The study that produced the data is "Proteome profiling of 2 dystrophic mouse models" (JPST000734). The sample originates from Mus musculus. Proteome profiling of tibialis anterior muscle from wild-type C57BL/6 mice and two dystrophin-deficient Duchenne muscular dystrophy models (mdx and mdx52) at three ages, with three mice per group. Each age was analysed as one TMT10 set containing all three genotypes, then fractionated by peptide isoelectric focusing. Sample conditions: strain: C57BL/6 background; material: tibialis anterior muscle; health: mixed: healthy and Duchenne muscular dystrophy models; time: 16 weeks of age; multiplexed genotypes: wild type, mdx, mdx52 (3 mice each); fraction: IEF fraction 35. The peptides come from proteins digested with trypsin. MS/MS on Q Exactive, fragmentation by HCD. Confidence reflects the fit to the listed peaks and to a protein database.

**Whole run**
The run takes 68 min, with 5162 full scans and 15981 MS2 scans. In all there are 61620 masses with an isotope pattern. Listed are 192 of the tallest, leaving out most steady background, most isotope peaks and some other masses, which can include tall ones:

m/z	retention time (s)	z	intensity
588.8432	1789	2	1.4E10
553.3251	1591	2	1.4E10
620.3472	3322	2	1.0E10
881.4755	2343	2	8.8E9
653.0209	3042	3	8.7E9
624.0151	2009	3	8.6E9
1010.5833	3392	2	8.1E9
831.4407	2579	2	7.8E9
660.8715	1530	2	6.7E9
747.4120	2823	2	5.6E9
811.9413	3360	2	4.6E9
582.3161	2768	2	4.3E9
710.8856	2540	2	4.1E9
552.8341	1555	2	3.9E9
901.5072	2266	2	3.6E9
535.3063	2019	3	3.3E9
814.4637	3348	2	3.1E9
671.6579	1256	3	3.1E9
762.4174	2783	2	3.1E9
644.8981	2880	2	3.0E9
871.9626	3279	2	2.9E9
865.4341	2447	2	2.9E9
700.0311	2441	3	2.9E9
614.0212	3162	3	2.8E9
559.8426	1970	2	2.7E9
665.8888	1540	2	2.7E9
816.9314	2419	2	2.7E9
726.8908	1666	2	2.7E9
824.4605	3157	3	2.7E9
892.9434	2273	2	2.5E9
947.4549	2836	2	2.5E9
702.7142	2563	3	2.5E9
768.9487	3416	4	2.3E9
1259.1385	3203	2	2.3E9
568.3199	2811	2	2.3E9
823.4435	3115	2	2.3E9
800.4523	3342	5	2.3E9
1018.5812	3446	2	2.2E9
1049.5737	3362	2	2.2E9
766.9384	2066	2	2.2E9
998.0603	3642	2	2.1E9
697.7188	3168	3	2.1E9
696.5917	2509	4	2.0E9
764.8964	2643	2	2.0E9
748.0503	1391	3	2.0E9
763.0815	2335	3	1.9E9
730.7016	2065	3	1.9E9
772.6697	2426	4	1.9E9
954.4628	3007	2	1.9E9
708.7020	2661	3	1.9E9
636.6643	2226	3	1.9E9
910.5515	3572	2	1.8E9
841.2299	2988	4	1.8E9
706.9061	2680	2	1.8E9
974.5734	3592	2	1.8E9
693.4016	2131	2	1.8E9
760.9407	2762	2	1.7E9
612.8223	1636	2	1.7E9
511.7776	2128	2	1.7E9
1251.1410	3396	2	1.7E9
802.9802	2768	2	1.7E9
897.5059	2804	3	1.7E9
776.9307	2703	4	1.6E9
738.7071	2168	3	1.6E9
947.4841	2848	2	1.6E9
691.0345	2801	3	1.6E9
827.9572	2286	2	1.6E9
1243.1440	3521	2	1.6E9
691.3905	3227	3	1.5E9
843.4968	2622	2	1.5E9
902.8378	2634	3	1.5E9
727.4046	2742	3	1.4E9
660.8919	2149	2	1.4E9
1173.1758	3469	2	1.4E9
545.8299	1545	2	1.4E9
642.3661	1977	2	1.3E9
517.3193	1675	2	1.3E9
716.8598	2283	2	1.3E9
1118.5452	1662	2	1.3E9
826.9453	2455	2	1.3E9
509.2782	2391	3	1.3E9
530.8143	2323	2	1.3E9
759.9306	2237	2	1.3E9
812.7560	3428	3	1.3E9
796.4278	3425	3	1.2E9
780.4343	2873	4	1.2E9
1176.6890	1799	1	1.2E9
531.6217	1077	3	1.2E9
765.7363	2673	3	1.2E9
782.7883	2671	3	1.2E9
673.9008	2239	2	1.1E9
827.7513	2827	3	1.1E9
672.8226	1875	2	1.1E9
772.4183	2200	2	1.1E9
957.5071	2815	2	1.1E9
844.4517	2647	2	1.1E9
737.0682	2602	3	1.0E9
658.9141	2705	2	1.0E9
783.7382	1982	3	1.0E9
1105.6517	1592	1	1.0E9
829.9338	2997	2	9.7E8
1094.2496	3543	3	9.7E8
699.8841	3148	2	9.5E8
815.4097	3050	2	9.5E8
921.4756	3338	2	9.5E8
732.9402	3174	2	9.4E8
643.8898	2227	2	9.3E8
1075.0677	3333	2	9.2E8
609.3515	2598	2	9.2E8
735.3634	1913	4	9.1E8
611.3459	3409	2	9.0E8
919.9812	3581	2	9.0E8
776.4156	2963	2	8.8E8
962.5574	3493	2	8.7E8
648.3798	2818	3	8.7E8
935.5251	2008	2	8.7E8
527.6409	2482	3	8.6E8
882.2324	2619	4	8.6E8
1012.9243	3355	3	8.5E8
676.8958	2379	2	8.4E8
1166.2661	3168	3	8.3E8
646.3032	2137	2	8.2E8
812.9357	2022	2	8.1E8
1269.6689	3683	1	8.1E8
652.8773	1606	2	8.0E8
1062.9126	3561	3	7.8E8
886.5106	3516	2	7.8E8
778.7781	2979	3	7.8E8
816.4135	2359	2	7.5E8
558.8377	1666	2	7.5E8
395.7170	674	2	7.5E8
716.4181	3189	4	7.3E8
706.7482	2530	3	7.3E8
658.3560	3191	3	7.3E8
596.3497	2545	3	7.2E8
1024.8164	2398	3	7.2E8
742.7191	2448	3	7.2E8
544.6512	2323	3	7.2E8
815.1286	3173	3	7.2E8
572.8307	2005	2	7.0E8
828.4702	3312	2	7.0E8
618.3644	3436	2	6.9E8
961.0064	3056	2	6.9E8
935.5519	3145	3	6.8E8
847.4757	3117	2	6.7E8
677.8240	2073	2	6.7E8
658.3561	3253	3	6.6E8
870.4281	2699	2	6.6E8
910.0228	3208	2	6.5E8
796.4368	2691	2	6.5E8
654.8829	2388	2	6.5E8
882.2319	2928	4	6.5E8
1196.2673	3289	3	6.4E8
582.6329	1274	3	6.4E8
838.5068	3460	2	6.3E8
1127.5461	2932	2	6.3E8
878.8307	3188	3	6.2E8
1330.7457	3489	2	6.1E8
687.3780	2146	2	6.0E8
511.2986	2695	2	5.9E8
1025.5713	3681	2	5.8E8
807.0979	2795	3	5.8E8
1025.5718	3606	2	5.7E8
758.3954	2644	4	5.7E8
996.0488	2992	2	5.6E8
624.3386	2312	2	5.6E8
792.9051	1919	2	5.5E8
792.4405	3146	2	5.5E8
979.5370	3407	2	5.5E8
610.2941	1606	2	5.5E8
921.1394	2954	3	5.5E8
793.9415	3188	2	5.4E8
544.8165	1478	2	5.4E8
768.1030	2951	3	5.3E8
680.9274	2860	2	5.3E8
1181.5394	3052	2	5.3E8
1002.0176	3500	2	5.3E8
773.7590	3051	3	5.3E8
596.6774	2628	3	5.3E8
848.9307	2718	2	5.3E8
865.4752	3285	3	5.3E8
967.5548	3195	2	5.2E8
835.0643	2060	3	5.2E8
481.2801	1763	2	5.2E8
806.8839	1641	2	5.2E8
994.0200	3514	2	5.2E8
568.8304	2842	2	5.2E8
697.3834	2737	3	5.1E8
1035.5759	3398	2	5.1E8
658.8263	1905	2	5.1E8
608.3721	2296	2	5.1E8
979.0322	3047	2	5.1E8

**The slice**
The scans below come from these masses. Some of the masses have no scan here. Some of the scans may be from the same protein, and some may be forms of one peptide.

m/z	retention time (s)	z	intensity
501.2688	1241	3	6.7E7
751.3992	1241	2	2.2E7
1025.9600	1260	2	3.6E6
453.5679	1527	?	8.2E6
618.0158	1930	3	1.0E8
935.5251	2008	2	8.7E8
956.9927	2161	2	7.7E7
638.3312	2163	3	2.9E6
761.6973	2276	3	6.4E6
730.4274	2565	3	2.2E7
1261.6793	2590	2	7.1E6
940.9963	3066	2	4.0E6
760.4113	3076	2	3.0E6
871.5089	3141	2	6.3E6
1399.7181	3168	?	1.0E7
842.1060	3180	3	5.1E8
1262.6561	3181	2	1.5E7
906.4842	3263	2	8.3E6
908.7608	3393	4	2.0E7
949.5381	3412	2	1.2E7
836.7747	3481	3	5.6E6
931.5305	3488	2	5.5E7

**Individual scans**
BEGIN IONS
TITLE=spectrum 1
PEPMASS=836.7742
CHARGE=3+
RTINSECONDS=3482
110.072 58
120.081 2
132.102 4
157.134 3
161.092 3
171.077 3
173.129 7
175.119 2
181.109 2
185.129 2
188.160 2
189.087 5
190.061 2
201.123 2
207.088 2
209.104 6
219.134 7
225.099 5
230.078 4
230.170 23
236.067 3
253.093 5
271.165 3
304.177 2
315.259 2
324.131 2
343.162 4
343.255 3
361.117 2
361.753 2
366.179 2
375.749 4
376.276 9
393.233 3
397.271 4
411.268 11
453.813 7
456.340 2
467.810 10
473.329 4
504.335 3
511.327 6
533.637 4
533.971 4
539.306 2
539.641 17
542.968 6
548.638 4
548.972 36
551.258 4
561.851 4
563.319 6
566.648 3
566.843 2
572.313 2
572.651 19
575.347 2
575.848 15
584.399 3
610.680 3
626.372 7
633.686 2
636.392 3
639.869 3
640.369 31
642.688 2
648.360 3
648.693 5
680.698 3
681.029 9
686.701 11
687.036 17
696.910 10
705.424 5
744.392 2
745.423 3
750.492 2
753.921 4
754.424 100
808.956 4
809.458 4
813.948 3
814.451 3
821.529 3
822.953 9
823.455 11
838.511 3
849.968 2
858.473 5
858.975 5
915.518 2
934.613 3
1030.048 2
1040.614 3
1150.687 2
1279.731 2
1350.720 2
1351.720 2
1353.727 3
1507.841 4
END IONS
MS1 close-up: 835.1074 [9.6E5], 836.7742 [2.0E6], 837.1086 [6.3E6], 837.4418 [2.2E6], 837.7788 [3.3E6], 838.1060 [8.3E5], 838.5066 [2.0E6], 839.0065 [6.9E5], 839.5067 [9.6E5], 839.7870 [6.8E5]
Fragment matches: y1 = 132.102 | y2 = 219.134 | b1 = 393.233 | b2 = 750.492 | b2²⁺ = 375.749 | b3 = 821.529 | b3²⁺ = 411.268 | b4 = 934.613 | b4²⁺ = 467.810 | b5²⁺ = 511.327 | b6 = 1150.687 | b6²⁺ = 575.848 | b7 = 1279.731 | b7²⁺ = 640.369 | b8²⁺ = 696.910 | b9 = 1507.841 | b9²⁺ = 754.424 | b10²⁺ = 822.953 | b11²⁺ = 858.473 | y2-H2O = 201.123 | b6-H2O²⁺ = 566.843 | b9-H2O²⁺ = 745.423 | b10-H2O²⁺ = 813.948 | int AI-CO = 157.134 | int TS-CO = 161.092 | int TS-H2O = 171.077 | int HA-CO = 181.109 | int AI = 185.129 | int TS = 189.087 | int HA = 209.104 | int DH-CO = 225.099 | int ND = 230.078 | int DH = 253.093 | int DHA = 324.131 | int LND = 343.162 | int NDM = 361.117 | int LDH = 366.179 | imm. H = 110.072 | intact tag = 230.170 | b10-H2O²⁺ isotope = 814.451 | b10²⁺ isotope = 823.455 | b11²⁺ isotope = 858.975
Candidate peptides:
#1 [TMT6plex]-YK[TMT6plex]AISEELDHALNDMTSI (confidence 99%)

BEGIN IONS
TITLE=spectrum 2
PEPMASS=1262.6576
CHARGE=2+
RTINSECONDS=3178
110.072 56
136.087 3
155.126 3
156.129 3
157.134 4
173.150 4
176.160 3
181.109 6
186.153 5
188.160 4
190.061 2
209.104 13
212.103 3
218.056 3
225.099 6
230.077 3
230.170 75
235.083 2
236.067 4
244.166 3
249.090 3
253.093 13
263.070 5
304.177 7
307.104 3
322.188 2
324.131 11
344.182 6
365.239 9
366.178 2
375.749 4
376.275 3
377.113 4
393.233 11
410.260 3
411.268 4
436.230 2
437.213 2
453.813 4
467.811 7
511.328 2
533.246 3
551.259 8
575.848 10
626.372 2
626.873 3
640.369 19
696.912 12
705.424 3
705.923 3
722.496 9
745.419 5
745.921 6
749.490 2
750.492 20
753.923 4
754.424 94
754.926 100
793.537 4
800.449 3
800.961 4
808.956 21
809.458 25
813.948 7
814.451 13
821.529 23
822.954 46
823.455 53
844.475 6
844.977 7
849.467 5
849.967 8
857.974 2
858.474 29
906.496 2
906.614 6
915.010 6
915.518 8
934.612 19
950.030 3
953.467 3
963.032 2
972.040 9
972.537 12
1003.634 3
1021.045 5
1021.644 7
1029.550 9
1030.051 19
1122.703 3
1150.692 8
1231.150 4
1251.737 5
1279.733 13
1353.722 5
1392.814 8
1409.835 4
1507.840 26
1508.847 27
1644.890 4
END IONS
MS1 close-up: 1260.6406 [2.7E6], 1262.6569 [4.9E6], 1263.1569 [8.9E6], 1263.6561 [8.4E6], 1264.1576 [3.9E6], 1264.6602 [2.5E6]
Relative to scan 1, this peptide measures about 16.00 Da heavier. The peaks in common include scan 1's b3, b4, b6, b7, b9, b9²⁺, b10²⁺ and b11²⁺.
Fragment matches: b1 = 393.233 | b2 = 750.492 | b3 = 821.529 | b4 = 934.612 | b5 = 1021.644 | b6 = 1150.692 | b7 = 1279.733 | b8 = 1392.814 | b9 = 1507.840 | b9²⁺ = 754.424 | b10 = 1644.890 | b10²⁺ = 822.954 | b11²⁺ = 858.474 | b12²⁺ = 915.010 | b13²⁺ = 972.040 | b14²⁺ = 1029.550 | y9-CH4SO = 953.467 | b5-H2O = 1003.634 | b9-H2O²⁺ = 745.419 | b10-H2O²⁺ = 813.948 | b11-H2O²⁺ = 849.467 | b11-NH3²⁺ = 849.967 | b12-NH3²⁺ = 906.496 | b13-H2O²⁺ = 963.032 | b14-NH3²⁺ = 1021.045 | a1 = 365.239 | a2 = 722.496 | a3 = 793.537 | a4 = 906.614 | a7 = 1251.737 | int HA-CO = 181.109 | int HA = 209.104 | int DH-CO = 225.099 | int ND = 230.077 | int M[Oxidation]T = 249.090 | int DH = 253.093 | int DM[Oxidation] = 263.070 | int HAL = 322.188 | int DHA = 324.131 | int LDH = 366.178 | int NDM[Oxidation] = 377.113 | int HALN = 436.230 | int LDHA = 437.213 | imm. H = 110.072 | intact tag = 230.170 | b9-H2O²⁺ isotope = 745.921 | b9²⁺ isotope = 754.926 | b10-H2O²⁺ isotope = 814.451 | b10²⁺ isotope = 823.455 | b12²⁺ isotope = 915.518 | b13²⁺ isotope = 972.537 | b14²⁺ isotope = 1030.051 | b9 isotope = 1508.847
Candidate peptides:
#1 [TMT6plex]-YK[TMT6plex]AISEELDHALNDM[Oxidation]TSI (confidence 99%)

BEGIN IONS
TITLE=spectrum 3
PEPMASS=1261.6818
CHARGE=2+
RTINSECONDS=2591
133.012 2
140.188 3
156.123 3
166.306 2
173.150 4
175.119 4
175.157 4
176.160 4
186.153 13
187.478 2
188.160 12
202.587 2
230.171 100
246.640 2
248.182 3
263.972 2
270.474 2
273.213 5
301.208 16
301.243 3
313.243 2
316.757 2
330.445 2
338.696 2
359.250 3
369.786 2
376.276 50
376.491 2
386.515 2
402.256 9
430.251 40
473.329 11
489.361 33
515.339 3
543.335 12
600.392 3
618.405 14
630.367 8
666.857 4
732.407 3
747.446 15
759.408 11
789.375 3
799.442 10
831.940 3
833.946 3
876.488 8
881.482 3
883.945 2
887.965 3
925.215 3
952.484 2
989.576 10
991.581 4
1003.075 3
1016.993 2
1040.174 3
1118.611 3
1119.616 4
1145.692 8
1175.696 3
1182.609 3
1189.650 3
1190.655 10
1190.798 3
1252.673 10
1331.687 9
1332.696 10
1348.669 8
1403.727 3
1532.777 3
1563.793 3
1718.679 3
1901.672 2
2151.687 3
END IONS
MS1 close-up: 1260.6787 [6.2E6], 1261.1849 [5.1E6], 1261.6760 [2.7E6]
Fragment matches: y1 = 376.276 | y2 = 489.361 | y3 = 618.405 | y4 = 747.446 | y5 = 876.488 | y6 = 989.576 | y7 = 1118.611 | y8 = 1189.650 | b1 = 301.208 | b2 = 430.251 | b3 = 543.335 | b4 = 630.367 | b5 = 759.408 | y1-NH3 = 359.250 | y3-H2O = 600.392 | a1 = 273.213 | a2 = 402.256 | a3 = 515.339 | precursor-H2O²⁺ = 1252.673 | intact tag = 230.171 | y7 isotope = 1119.616
Candidate peptides:
#1 [TMT6plex]-AELSEGK[TMT6plex]C[Carbamidomethyl]AELEEELK[TMT6plex] (confidence 99%)

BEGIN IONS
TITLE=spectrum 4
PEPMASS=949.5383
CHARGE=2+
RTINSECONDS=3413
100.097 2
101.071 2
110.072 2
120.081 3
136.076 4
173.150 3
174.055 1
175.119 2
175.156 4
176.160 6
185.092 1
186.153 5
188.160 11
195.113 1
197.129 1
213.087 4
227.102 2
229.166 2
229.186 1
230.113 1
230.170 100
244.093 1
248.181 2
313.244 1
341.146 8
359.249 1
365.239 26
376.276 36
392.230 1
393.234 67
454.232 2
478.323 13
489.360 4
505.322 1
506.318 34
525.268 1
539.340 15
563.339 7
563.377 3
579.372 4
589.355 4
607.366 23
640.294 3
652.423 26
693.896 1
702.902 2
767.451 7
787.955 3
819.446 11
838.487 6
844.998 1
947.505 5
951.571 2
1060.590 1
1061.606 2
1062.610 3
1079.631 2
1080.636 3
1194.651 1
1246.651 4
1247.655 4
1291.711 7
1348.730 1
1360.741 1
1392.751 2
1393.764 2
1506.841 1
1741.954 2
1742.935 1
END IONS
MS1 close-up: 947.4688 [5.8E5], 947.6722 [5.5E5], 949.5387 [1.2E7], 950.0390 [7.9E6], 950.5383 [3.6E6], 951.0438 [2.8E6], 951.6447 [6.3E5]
Fragment matches: y1 = 376.276 | y2 = 539.340 | y3 = 652.423 | y4 = 767.451 | y5 = 838.487 | y6 = 951.571 | y7 = 1079.631 | y8 = 1194.651 | y9 = 1291.711 | y10 = 1392.751 | b1 = 393.234 | b2 = 506.318 | b3 = 607.366 | b5 = 819.446 | b6 = 947.505 | b7 = 1060.590 | b9 = 1246.651 | y1-NH3 = 359.249 | y7-NH3 = 1062.610 | b3-H2O = 589.355 | a1 = 365.239 | a2 = 478.323 | a3 = 579.372 | int PD-CO = 185.092 | int PD = 213.087 | int DQ = 244.093 | int PDQ = 341.146 | int PDQL = 454.232 | int PDQLA = 525.268 | int PDQLAD = 640.294 | imm. Q = 101.071 | imm. Y = 136.076 | intact tag = 230.170 | y7 isotope = 1080.636 | b9 isotope = 1247.655 | y10 isotope = 1393.764
Candidate peptides:
#1 [TMT6plex]-YITPDQLADLYK[TMT6plex] (confidence 99%)

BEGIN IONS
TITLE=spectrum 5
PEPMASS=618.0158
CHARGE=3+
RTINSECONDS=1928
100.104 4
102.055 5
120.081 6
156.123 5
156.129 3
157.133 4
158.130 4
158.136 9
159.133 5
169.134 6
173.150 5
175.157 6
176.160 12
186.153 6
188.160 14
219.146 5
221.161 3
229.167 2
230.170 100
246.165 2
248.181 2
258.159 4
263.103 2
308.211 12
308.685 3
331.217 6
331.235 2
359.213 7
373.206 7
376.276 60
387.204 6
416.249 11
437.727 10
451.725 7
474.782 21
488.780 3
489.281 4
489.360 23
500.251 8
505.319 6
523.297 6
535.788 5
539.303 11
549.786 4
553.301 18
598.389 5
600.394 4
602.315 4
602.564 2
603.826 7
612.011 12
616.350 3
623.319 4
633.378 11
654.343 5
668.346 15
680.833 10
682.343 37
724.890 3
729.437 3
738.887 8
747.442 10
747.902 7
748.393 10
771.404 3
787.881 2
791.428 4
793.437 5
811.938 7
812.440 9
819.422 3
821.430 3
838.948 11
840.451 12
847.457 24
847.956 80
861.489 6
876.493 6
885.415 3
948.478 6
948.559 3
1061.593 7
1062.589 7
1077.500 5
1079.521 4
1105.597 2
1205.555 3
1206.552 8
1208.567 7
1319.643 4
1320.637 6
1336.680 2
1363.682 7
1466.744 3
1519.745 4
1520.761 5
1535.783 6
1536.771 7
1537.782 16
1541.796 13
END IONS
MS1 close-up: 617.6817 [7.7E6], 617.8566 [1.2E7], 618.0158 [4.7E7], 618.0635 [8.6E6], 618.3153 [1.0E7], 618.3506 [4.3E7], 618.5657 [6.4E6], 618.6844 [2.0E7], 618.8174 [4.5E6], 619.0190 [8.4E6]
Fragment matches: y1 = 376.276 | y2 = 489.360 | y4 = 747.442 | y5 = 876.493 | b1 = 359.213 | b4²⁺ = 488.780 | b5 = 1105.597 | b5²⁺ = 553.301 | b7 = 1363.682 | b7²⁺ = 682.343 | b8²⁺ = 738.887 | y3-H2O = 600.394 | y4-H2O = 729.437 | a1 = 331.217 | precursor-H2O³⁺ = 612.011 | imm. E = 102.055 | intact tag = 230.170 | b4²⁺ isotope = 489.281
Candidate peptides:
#1 [TMT6plex]-ED[Dehydrated]K[TMT6plex]YEEEIK[TMT6plex] (confidence 80%)
#2 none of these (confidence 20%)

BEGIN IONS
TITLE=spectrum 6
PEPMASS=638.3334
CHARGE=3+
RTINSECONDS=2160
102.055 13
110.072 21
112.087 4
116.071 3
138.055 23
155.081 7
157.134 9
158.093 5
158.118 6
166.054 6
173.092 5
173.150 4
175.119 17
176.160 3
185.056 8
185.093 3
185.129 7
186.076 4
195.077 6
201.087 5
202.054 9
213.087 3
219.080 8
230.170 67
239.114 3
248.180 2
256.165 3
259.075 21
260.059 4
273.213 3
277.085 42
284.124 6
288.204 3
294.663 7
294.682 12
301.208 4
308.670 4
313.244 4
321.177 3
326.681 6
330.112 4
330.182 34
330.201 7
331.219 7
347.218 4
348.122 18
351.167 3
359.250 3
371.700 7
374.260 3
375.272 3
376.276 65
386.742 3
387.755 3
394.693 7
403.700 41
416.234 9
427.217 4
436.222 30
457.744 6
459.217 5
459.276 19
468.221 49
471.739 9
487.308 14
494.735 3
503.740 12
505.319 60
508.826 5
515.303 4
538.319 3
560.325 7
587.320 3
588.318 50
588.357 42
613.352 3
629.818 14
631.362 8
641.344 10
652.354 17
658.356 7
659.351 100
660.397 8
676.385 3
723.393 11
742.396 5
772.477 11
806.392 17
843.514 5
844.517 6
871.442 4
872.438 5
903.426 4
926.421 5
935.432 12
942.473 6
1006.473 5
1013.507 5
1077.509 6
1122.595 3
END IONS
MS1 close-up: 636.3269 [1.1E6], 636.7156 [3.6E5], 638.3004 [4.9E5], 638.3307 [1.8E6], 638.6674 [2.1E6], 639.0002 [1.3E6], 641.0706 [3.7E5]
Fragment matches: y1 = 376.276 | y2 = 505.319 | y3 = 652.354 | y3²⁺ = 326.681 | y4 = 723.393 | b1 = 331.219 | b2 = 459.276 | b3 = 588.318 | b4 = 659.351 | b5 = 806.392 | b6 = 935.432 | b7 = 1006.473 | b8 = 1077.509 | y1-NH3 = 359.250 | y2-H2O = 487.308 | y3-CH4SO = 588.357 | y3-CH4SO²⁺ = 294.682 | y5-CH4SO = 772.477 | y6-CH4SO = 843.514 | b4-H2O = 641.344 | b5-CH4SO = 742.396 | b6-CH4SO = 871.442 | b7-CH4SO = 942.473 | b8-CH4SO = 1013.507 | a3 = 560.325 | a4 = 631.362 | int AAL = 256.165 | int EAM[Oxidation]-H2O = 330.112 | int EAM[Oxidation] = 348.122 | imm. E = 102.055 | intact tag = 230.170 | y6-CH4SO isotope = 844.517
Candidate peptides:
#1 [TMT6plex]-TQEAM[Oxidation]EAALAM[Oxidation]EK[TMT6plex] (confidence 99%)

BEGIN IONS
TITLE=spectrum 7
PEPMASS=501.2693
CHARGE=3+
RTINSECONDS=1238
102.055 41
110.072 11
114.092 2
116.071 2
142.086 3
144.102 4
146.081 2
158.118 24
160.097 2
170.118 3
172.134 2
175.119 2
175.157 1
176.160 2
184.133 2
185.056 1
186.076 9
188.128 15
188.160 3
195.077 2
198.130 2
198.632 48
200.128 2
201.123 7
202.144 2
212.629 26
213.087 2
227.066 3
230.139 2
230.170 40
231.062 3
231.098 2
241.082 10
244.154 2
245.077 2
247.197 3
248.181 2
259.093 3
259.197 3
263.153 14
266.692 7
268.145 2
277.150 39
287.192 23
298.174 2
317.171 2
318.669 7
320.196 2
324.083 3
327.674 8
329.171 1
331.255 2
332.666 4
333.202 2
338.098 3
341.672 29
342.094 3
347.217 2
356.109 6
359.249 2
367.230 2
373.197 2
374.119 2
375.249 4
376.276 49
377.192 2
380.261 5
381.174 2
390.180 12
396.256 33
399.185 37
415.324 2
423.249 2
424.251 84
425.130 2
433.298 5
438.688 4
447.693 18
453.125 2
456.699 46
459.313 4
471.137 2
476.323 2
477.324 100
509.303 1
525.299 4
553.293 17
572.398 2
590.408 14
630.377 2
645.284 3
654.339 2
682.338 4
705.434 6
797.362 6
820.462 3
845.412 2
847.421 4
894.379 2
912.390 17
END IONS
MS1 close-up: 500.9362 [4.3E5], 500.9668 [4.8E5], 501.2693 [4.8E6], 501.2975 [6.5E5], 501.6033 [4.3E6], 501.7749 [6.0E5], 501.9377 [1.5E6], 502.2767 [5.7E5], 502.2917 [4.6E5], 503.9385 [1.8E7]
Fragment matches: y1 = 376.276 | y2 = 477.324 | y3 = 590.408 | y4 = 705.434 | y5 = 820.462 | y6³⁺ = 317.171 | b1 = 287.192 | b2 = 424.251 | b2²⁺ = 212.629 | b3 = 553.293 | b3²⁺ = 277.150 | b4 = 682.338 | b4²⁺ = 341.672 | b5 = 797.362 | b5²⁺ = 399.185 | b6 = 912.390 | b6²⁺ = 456.699 | y1-NH3 = 359.249 | y2-H2O = 459.313 | y3-H2O = 572.398 | b3-H2O²⁺ = 268.145 | b4-H2O²⁺ = 332.666 | b5-H2O²⁺ = 390.180 | b6-H2O = 894.379 | b6-H2O²⁺ = 447.693 | a1 = 259.197 | a2 = 396.256 | a3 = 525.299 | a4 = 654.339 | int ED-H2O = 227.066 | int DD = 231.062 | int EE-CO = 231.098 | int EE-H2O = 241.082 | int ED = 245.077 | int EE = 259.093 | int EED-H2O = 356.109 | int EED = 374.119 | imm. E = 102.055 | imm. H = 110.072 | intact tag = 230.170
Candidate peptides:
#1 [TMT6plex]-GHEEDDITK[TMT6plex] (confidence 99%)

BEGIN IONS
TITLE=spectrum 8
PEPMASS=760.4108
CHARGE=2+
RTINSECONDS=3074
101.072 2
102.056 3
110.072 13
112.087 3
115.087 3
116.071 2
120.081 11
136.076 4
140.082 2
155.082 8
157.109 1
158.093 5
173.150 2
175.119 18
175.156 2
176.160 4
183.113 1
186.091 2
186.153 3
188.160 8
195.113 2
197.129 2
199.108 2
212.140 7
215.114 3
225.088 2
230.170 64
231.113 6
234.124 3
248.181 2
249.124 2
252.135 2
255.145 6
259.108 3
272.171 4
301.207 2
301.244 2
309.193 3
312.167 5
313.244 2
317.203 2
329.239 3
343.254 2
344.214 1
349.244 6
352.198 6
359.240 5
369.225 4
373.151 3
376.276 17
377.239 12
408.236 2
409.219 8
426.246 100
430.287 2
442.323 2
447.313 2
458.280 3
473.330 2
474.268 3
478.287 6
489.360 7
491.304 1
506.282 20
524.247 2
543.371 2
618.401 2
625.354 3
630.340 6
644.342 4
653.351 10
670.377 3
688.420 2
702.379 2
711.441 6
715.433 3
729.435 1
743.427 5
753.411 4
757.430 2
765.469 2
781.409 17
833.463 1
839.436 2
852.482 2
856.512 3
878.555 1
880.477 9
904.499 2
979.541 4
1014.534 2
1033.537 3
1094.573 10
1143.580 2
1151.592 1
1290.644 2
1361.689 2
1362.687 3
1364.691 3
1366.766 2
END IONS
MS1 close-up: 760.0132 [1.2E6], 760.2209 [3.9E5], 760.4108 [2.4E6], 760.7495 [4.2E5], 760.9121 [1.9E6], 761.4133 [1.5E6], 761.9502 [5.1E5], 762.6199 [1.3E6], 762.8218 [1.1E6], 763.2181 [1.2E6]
Fragment matches: y1 = 175.119 | y2 = 272.171 | y3 = 369.225 | y4 = 426.246 | y9 = 1014.534 | y10 = 1143.580 | b1 = 377.239 | b2 = 506.282 | b3 = 653.351 | b4 = 781.409 | b5 = 880.477 | b6 = 979.541 | b7 = 1094.573 | b8 = 1151.592 | y1-H2O = 157.109 | y1-NH3 = 158.093 | y2-NH3 = 255.145 | y3-NH3 = 352.198 | y4-H2O = 408.236 | y4-NH3 = 409.219 | y5-NH3 = 524.247 | a1 = 349.244 | a2 = 478.287 | a3 = 625.354 | a4 = 753.411 | a5 = 852.482 | int GP = 155.082 | int PP = 195.113 | int GPP = 252.135 | int FQVV = 474.268 | imm. Q = 101.072 | imm. E = 102.056 | imm. R-NH3 = 112.087 | imm. F = 120.081 | intact tag = 230.170
Candidate peptides:
#1 [TMT6plex]-FEFQVVDGPPR (confidence 99%)

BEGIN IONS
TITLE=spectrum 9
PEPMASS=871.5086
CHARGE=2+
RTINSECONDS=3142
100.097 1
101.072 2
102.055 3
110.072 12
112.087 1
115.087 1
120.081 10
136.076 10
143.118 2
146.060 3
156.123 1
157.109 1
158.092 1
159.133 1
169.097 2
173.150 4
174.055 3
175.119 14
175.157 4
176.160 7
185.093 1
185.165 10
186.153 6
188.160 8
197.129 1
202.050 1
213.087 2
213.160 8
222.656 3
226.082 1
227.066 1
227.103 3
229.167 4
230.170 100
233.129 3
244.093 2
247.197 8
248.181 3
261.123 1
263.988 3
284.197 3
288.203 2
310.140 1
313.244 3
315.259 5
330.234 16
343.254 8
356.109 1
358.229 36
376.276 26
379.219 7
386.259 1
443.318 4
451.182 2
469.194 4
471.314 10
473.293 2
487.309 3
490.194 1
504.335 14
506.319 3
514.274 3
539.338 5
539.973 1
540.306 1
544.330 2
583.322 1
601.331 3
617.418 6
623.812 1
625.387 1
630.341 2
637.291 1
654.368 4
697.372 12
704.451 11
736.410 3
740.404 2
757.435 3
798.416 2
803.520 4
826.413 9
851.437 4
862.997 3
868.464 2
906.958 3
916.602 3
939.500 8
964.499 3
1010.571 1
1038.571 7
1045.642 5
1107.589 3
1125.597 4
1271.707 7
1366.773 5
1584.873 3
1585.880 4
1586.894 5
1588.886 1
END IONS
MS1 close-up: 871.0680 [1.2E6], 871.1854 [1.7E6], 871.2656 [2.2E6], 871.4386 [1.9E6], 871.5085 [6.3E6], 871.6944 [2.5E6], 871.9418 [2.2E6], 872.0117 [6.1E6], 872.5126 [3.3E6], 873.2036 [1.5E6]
Fragment matches: y1 = 376.276 | y2 = 504.335 | y3 = 617.418 | y4 = 704.451 | y5 = 803.520 | y6 = 916.602 | y7 = 1045.642 | y9 = 1271.707 | b1 = 358.229 | b2 = 471.314 | b4 = 697.372 | b5 = 826.413 | b6 = 939.500 | b7 = 1038.571 | b8 = 1125.597 | y2-NH3 = 487.309 | y10-H2O = 1366.773 | b8-H2O = 1107.589 | a1 = 330.234 | a2 = 443.318 | a5 = 798.416 | a7 = 1010.571 | precursor-NH3²⁺ = 862.997 | int ED[Dehydrated]E = 356.109 | int LED[Dehydrated]E = 469.194 | imm. Q = 101.072 | imm. E = 102.055 | intact tag = 230.170
Candidate peptides:
#1 [TMT6plex]-QLED[Dehydrated]ELVSLQK[TMT6plex] (confidence 80%)
#2 [TMT6plex]-QLE[Dehydrated]DELVSLQK[TMT6plex] (confidence 10%)
Same sequence; the site is what is uncertain.

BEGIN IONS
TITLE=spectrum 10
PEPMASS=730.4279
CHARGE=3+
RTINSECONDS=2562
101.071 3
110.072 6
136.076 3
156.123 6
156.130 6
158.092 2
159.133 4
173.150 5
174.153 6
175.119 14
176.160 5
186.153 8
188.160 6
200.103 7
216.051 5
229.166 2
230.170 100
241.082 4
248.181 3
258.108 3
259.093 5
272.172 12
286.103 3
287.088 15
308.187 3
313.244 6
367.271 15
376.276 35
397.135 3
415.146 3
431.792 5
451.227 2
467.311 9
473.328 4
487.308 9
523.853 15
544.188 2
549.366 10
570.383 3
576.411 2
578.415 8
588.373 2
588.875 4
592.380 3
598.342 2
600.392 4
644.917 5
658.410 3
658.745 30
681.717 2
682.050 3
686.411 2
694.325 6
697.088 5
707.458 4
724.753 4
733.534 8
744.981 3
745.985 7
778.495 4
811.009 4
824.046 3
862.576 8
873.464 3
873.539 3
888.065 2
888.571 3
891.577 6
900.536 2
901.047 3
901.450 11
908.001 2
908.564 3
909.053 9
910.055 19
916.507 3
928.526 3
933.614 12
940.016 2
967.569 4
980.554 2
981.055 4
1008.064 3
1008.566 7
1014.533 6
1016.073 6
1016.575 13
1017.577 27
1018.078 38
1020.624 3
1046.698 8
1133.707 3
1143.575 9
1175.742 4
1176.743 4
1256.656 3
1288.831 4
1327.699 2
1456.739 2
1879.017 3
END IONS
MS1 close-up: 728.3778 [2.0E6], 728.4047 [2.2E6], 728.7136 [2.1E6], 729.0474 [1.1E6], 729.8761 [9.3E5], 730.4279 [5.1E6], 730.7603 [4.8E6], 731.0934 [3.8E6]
Fragment matches: y1 = 376.276 | y2 = 733.534 | y2²⁺ = 367.271 | y3 = 862.576 | y3²⁺ = 431.792 | y4 = 933.614 | y4²⁺ = 467.311 | y5 = 1046.698 | y5²⁺ = 523.853 | y6 = 1175.742 | y6²⁺ = 588.373 | y7 = 1288.831 | y7²⁺ = 644.917 | b5 = 901.450 | b5²⁺ = 451.227 | b6 = 1014.533 | b7 = 1143.575 | b8 = 1256.656 | b9 = 1327.699 | b10 = 1456.739 | precursor-NH3³⁺ = 724.753 | imm. Q = 101.071 | intact tag = 230.170 | y6 isotope = 1176.743
Candidate peptides:
#1 [TMT6plex]-DAQEK[Succinyl]LELAEK[TMT6plex]K[TMT6plex] (confidence 85%)
#2 none of these (confidence 15%)

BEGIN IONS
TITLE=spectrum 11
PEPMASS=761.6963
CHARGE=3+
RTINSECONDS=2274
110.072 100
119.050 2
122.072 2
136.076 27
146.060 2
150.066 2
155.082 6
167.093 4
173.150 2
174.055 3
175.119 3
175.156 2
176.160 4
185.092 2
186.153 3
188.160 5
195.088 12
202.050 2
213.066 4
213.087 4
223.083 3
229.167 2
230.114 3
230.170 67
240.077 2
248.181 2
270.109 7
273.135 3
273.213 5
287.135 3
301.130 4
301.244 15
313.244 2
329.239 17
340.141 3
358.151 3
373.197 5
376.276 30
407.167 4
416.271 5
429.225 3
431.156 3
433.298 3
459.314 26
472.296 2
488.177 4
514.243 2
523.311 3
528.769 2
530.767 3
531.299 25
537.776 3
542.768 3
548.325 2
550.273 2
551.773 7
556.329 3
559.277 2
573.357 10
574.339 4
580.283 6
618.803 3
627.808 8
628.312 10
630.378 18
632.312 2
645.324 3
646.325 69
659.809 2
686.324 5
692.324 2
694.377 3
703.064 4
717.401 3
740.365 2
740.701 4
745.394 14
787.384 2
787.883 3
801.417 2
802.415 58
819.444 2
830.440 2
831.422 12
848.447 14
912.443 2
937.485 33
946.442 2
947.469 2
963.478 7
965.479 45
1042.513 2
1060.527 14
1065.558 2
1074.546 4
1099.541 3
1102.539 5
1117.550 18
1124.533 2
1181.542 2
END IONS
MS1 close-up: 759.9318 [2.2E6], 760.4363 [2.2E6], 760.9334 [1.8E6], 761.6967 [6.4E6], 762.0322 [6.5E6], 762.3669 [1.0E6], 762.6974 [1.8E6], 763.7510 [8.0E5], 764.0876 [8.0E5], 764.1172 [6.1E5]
Fragment matches: y1 = 376.276 | y2 = 523.311 | y4 = 694.377 | y5 = 912.443 | y6²⁺ = 514.243 | y7 = 1124.533 | y8 = 1181.542 | y9²⁺ = 659.809 | b1 = 329.239 | b2 = 416.271 | b3 = 531.299 | b4 = 646.325 | b5 = 745.394 | b6 = 802.415 | b7 = 965.479 | b8 = 1102.539 | b8²⁺ = 551.773 | b9²⁺ = 580.283 | b11²⁺ = 686.324 | y2-CH4SO = 459.314 | y3-CH4SO = 573.357 | y4-CH4SO = 630.378 | y5-CH4SO = 848.447 | y6-CH4SO = 963.478 | y7-CH4SO = 1060.527 | y8-CH4SO = 1117.550 | y9-CH4SO²⁺ = 627.808 | b4-H2O = 628.312 | b7-H2O = 947.469 | b8-H2O²⁺ = 542.768 | a1 = 301.244 | a5 = 717.401 | a7 = 937.485 | a8 = 1074.546 | precursor-CH4SO³⁺ = 740.365 | int GP = 155.082 | int HG-CO = 167.093 | int PD-CO = 185.092 | int HG = 195.088 | int PD = 213.087 | int GPD = 270.109 | int YH-CO = 273.135 | int YH = 301.130 | int GYH = 358.151 | int HGPD = 407.167 | int PDW[Dioxidation] = 431.156 | int GPDW[Dioxidation] = 488.177 | imm. H = 110.072 | imm. Y = 136.076 | intact tag = 230.170 | precursor-CH4SO³⁺ isotope = 740.701
Candidate peptides:
#1 [TMT6plex]-VSDDVGYHGPDW[Dioxidation]GNM[Oxidation]K[TMT6plex] (confidence 90%)

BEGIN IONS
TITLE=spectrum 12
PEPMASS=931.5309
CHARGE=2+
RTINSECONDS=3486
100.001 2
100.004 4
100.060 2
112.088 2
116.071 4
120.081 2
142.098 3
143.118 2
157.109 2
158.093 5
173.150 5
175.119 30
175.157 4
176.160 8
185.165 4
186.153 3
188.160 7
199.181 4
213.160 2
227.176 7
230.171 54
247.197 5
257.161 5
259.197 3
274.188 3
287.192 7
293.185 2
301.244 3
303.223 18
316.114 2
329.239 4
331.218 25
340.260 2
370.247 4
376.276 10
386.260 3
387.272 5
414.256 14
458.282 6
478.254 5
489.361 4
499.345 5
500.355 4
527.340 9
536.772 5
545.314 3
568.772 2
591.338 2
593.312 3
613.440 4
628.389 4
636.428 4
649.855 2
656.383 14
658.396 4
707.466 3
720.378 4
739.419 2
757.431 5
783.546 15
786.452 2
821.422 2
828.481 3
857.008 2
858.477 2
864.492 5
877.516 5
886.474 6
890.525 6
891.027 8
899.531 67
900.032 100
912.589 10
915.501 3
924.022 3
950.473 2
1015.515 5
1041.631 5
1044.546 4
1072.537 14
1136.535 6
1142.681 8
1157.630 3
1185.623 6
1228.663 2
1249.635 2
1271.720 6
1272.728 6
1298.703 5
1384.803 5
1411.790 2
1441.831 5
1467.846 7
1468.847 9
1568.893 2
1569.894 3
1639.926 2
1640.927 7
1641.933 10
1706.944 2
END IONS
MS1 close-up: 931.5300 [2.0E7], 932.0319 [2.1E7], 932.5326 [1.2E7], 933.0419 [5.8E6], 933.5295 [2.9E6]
Fragment matches: y1 = 175.119 | y2 = 274.188 | y3 = 387.272 | y4 = 500.355 | y5 = 613.440 | y7 = 783.546 | y8 = 912.589 | y9 = 1041.631 | y10 = 1142.681 | y11 = 1271.720 | y12 = 1384.803 | b1 = 331.218 | b2 = 478.254 | b3 = 591.338 | b4 = 720.378 | b5 = 821.422 | b6 = 950.473 | b8 = 1136.535 | y1-H2O = 157.109 | y1-NH3 = 158.093 | y2-NH3 = 257.161 | y3-NH3 = 370.247 | y13-CH4SO = 1467.846 | b2-CH4SO = 414.256 | b3-CH4SO = 527.340 | b4-CH4SO = 656.383 | b5-CH4SO = 757.431 | b6-CH4SO = 886.474 | b7-CH4SO = 1015.515 | b8-CH4SO = 1072.537 | b9-CH4SO = 1185.623 | b10-CH4SO = 1298.703 | b11-CH4SO = 1411.790 | a1 = 303.223 | precursor-CH4SO²⁺ = 899.531 | int EEG = 316.114 | int ILL = 340.260 | imm. R-NH3 = 112.088 | intact tag = 230.171 | precursor-CH4SO²⁺ isotope = 900.032 | y11 isotope = 1272.728 | y13-CH4SO isotope = 1468.847
Candidate peptides:
#1 [TMT6plex]-TM[Oxidation]LETEEGILLLVR (confidence 99%)

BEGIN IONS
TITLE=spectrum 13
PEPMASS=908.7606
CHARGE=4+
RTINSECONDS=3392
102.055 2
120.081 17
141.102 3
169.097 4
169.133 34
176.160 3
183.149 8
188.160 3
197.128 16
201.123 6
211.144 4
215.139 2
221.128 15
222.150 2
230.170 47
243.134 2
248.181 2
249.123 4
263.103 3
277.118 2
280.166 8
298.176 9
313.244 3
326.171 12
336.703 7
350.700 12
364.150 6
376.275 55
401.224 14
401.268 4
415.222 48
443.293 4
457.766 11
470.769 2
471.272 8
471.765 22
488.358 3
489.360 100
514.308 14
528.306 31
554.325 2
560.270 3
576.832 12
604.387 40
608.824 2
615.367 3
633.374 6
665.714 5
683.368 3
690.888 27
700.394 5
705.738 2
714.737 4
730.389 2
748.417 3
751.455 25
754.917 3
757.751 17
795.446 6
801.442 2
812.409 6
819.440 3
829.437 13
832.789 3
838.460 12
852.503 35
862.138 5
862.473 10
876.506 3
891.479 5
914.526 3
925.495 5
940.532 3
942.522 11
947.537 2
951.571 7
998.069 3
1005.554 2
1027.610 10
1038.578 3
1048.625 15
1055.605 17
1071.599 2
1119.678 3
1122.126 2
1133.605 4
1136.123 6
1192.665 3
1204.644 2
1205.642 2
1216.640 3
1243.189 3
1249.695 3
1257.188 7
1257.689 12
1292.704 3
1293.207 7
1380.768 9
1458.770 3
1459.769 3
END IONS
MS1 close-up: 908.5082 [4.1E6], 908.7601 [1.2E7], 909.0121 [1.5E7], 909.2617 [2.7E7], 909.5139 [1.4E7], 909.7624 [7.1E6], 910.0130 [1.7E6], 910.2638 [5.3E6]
Fragment matches: y1 = 376.275 | y2 = 489.360 | y3 = 604.387 | y4 = 751.455 | y5 = 852.503 | y6 = 951.571 | y7 = 1048.625 | b2 = 443.293 | b2²⁺ = 222.150 | b4 = 700.394 | b4²⁺ = 350.700 | b5 = 829.437 | b5²⁺ = 415.222 | b6 = 942.522 | b6²⁺ = 471.765 | b7 = 1055.605 | b7²⁺ = 528.306 | b8²⁺ = 576.832 | b9²⁺ = 633.374 | b10 = 1380.768 | b10²⁺ = 690.888 | b11²⁺ = 754.917 | b12²⁺ = 819.440 | b13²⁺ = 998.069 | b13³⁺ = 665.714 | b14²⁺ = 1071.599 | b14³⁺ = 714.737 | b15²⁺ = 1136.123 | b15³⁺ = 757.751 | b16²⁺ = 1192.665 | b16³⁺ = 795.446 | b17²⁺ = 1257.188 | b17³⁺ = 838.460 | b18²⁺ = 1292.704 | b18³⁺ = 862.138 | b3-NH3 = 554.325 | b4-NH3 = 683.368 | b5-NH3 = 812.409 | b6-NH3 = 925.495 | b7-NH3 = 1038.578 | a5 = 801.442 | a6 = 914.526 | a7 = 1027.610 | int AP-CO = 141.102 | int AP = 169.097 | int PV-CO = 169.133 | int LP-CO = 183.149 | int PV = 197.128 | int VT = 201.123 | int LP = 211.144 | int EI-CO = 215.139 | int TF-CO = 221.128 | int EI = 243.134 | int TF = 249.123 | int FD = 263.103 | int FE = 277.118 | int PVT-H2O = 280.166 | int PVT = 298.176 | int PLD = 326.171 | int TFD = 364.150 | int PVTFD = 560.270 | int QEK[TMT6plex] = 615.367 | int DQEK[TMT6plex] = 730.389 | int PLDQEK[TMT6plex] = 940.532 | imm. E = 102.055 | imm. F = 120.081 | intact tag = 230.170 | b18³⁺ isotope = 862.473 | b17²⁺ isotope = 1257.689 | b18²⁺ isotope = 1293.207
Candidate peptides:
#1 [TMT6plex]-GRQEEILPLDQEK[TMT6plex]FELEAPVTFDLK[TMT6plex] (confidence 99%)

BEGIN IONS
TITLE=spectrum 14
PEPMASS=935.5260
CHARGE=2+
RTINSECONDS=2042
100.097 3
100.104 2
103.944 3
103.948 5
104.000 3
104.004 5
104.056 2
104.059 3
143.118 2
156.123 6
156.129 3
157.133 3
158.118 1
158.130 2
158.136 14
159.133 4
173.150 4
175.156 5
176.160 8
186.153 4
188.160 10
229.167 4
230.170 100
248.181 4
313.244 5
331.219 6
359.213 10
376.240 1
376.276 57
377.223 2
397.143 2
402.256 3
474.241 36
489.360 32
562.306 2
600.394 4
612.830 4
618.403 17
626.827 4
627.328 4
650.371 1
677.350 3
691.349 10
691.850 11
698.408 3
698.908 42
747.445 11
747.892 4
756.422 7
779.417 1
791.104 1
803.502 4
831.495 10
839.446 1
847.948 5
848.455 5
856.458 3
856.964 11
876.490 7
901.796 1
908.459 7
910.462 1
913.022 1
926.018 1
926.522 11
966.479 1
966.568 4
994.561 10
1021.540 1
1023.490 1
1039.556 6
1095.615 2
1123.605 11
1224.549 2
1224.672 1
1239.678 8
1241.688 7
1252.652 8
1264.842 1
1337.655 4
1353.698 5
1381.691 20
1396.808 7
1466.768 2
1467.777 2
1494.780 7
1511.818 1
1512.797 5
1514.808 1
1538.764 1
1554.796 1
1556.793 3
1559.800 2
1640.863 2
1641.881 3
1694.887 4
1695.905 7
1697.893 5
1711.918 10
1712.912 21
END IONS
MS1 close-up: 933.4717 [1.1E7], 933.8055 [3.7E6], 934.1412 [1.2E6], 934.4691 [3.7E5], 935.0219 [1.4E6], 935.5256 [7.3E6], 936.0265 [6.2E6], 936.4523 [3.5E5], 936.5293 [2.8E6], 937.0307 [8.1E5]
Fragment matches: y1 = 376.276 | y2 = 489.360 | y3 = 618.403 | y4 = 747.445 | y5 = 876.490 | y6 = 1039.556 | y7 = 1396.808 | y7²⁺ = 698.908 | y8²⁺ = 756.422 | b1 = 359.213 | b2 = 474.241 | b3 = 831.495 | b4 = 994.561 | b5 = 1123.605 | b5²⁺ = 562.306 | b6 = 1252.652 | b6²⁺ = 626.827 | b7 = 1381.691 | b7²⁺ = 691.349 | b8 = 1494.780 | b8²⁺ = 747.892 | y3-H2O = 600.394 | y6-H2O = 1021.540 | a1 = 331.219 | a3 = 803.502 | a4 = 966.568 | a5 = 1095.615 | a7 = 1353.698 | precursor-H2O²⁺ = 926.522 | int K[TMT6plex]YE = 650.371 | int K[TMT6plex]YEE = 779.417 | intact tag = 230.170 | b6²⁺ isotope = 627.328 | b7²⁺ isotope = 691.850
Candidate peptides:
#1 [TMT6plex]-EDK[TMT6plex]YEEEIK[TMT6plex] (confidence 99%)

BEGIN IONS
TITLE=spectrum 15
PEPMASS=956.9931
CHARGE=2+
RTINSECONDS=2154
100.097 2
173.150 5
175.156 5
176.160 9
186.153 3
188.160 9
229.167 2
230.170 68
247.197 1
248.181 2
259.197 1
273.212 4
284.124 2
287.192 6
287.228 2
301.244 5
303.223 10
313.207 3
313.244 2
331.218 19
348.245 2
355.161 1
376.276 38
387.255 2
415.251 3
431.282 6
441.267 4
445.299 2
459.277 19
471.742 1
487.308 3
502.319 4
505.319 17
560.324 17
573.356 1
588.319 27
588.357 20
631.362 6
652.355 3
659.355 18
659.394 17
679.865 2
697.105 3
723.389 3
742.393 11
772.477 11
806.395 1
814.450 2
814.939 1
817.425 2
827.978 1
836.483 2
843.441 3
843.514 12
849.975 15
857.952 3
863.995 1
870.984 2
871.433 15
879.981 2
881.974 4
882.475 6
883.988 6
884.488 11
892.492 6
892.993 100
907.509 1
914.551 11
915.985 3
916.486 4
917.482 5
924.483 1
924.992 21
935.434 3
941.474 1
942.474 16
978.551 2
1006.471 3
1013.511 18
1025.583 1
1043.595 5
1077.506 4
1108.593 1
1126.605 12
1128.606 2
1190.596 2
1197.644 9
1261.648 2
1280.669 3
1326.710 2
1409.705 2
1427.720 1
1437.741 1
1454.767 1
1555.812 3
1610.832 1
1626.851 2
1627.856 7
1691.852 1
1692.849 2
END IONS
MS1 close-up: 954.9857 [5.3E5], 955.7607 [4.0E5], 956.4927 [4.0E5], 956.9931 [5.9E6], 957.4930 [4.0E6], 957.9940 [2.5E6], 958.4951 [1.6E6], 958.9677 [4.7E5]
Same neutral mass as scan 6, in a different charge state and at about the same time. Recurring here: scan 6's b5, b6, b7, b8, y1, y2, y3 and y4.
Fragment matches: y1 = 376.276 | y2 = 505.319 | y3 = 652.355 | y4 = 723.389 | y5 = 836.483 | y6 = 907.509 | y7 = 978.551 | b1 = 331.218 | b2 = 459.277 | b3 = 588.319 | b4 = 659.355 | b5 = 806.395 | b6 = 935.434 | b7 = 1006.471 | b8 = 1077.506 | b9 = 1190.596 | y2-H2O = 487.308 | y3-CH4SO = 588.357 | y4-CH4SO = 659.394 | y5-CH4SO = 772.477 | y6-CH4SO = 843.514 | y7-CH4SO = 914.551 | y8-CH4SO = 1043.595 | b2-H2O = 441.267 | b5-CH4SO = 742.393 | b6-CH4SO = 871.433 | b7-CH4SO = 942.474 | b8-CH4SO = 1013.511 | a1 = 303.223 | a2 = 431.282 | a3 = 560.324 | a4 = 631.362 | precursor-CH4SO²⁺ = 924.992 | intact tag = 230.170
Candidate peptides:
#1 [TMT6plex]-TQEAM[Oxidation]EAALAM[Oxidation]EK[TMT6plex] (confidence 99%)

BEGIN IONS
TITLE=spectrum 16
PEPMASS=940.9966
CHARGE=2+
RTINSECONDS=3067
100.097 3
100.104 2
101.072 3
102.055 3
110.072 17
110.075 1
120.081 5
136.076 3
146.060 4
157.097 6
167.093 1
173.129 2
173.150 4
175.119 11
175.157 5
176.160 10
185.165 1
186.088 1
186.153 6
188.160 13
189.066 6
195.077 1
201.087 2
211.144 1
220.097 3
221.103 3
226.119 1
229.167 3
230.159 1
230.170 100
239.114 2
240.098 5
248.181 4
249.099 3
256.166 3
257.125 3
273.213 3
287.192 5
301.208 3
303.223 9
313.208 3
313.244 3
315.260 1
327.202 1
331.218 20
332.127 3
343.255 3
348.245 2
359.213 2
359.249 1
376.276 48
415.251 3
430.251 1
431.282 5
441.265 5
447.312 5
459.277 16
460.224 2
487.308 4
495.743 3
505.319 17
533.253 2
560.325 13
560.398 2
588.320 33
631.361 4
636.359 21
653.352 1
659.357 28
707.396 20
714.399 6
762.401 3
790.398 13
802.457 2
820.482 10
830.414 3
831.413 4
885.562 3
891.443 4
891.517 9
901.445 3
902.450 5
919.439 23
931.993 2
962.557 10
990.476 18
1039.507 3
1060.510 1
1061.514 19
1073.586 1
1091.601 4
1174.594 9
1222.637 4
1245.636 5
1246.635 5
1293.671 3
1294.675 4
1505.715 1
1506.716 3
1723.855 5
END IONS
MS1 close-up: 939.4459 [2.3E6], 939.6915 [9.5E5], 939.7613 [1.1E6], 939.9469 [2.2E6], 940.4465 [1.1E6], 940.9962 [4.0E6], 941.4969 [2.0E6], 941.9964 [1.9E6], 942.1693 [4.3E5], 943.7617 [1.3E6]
Relative to scan 15, this peptide measures about 31.99 Da lighter. Recurring here: that scan's b1, b2, b3, b4, y1 and y2.
Fragment matches: y1 = 376.276 | y2 = 505.319 | y3 = 636.359 | y4 = 707.396 | y5 = 820.482 | y6 = 891.517 | y7 = 962.557 | y8 = 1091.601 | y9 = 1222.637 | y10 = 1293.671 | b1 = 331.218 | b2 = 459.277 | b3 = 588.320 | b4 = 659.357 | b5 = 790.398 | b6 = 919.439 | b7 = 990.476 | b8 = 1061.514 | b9 = 1174.594 | b10 = 1245.636 | b12 = 1505.715 | y1-NH3 = 359.249 | y2-H2O = 487.308 | y8-H2O = 1073.586 | b2-H2O = 441.265 | a1 = 303.223 | a2 = 431.282 | a3 = 560.325 | a4 = 631.361 | a5 = 762.401 | a6 = 891.443 | precursor-H2O²⁺ = 931.993 | int EA = 201.087 | int AAL = 256.166 | int AALA = 327.202 | int EAM = 332.127 | imm. Q = 101.072 | imm. E = 102.055 | intact tag = 230.170 | b10 isotope = 1246.635 | y10 isotope = 1294.675
Candidate peptides:
#1 [TMT6plex]-TQEAMEAALAMEK[TMT6plex] (confidence 99%)

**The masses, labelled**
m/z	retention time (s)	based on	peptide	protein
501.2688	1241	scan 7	[TMT6plex]-GHEEDDITK[TMT6plex]	Wfs1
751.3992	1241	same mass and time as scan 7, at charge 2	[TMT6plex]-GHEEDDITK[TMT6plex]	Wfs1
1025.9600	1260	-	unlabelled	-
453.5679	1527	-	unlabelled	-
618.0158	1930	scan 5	[TMT6plex]-ED[Dehydrated]K[TMT6plex]YEEEIK[TMT6plex] (uncertain)	Tpm1 (or a close relative), if the peptide is right
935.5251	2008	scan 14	[TMT6plex]-EDK[TMT6plex]YEEEIK[TMT6plex]	Tpm1 (or a close relative)
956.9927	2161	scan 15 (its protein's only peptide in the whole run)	[TMT6plex]-TQEAM[Oxidation]EAALAM[Oxidation]EK[TMT6plex]	Ftl1 (rests on one peptide)
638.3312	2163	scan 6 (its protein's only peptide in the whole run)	[TMT6plex]-TQEAM[Oxidation]EAALAM[Oxidation]EK[TMT6plex]	Ftl1 (rests on one peptide)
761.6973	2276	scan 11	[TMT6plex]-VSDDVGYHGPDW[Dioxidation]GNM[Oxidation]K[TMT6plex]	Ttn
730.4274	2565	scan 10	[TMT6plex]-DAQEK[Succinyl]LELAEK[TMT6plex]K[TMT6plex]	Tpm1 (or a close relative)
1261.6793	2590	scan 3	[TMT6plex]-AELSEGK[TMT6plex]C[Carbamidomethyl]AELEEELK[TMT6plex]	Tpm1
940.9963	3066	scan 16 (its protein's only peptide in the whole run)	[TMT6plex]-TQEAMEAALAMEK[TMT6plex]	Ftl1 (rests on one peptide)
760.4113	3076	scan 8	[TMT6plex]-FEFQVVDGPPR	Ttn (or a close relative)
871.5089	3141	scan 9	[TMT6plex]-QLED[Dehydrated]ELVSLQK[TMT6plex] (site uncertain)	Tpm1
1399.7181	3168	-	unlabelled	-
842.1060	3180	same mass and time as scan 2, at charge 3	[TMT6plex]-YK[TMT6plex]AISEELDHALNDM[Oxidation]TSI	Tpm1
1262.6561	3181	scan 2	[TMT6plex]-YK[TMT6plex]AISEELDHALNDM[Oxidation]TSI	Tpm1
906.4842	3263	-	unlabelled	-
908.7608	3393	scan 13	[TMT6plex]-GRQEEILPLDQEK[TMT6plex]FELEAPVTFDLK[TMT6plex]	Ttn
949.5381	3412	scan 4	[TMT6plex]-YITPDQLADLYK[TMT6plex]	Eno1
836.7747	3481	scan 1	[TMT6plex]-YK[TMT6plex]AISEELDHALNDMTSI	Tpm1
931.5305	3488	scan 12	[TMT6plex]-TM[Oxidation]LETEEGILLLVR	Diaph1

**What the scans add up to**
- Scans 1, 2, 3, 9, 10 and 14: 5 peptides of Tropomyosin alpha-1 chain (Tpm1, P58771). These scans cover residues 38-48, 66-77, 183-198, 218-226 and 267-284 of its 284 residues. 2 of the peptides could also come from a close relative. Scan 5 may belong here too.
- Scans 8, 11 and 13: 3 peptides of Isoform 3 of Titin (Ttn, A2ASS6-3). These scans cover residues 4348-4363, 4499-4523 and 5409-5419 of its 5508 residues. 1 of the peptides could also come from a close relative.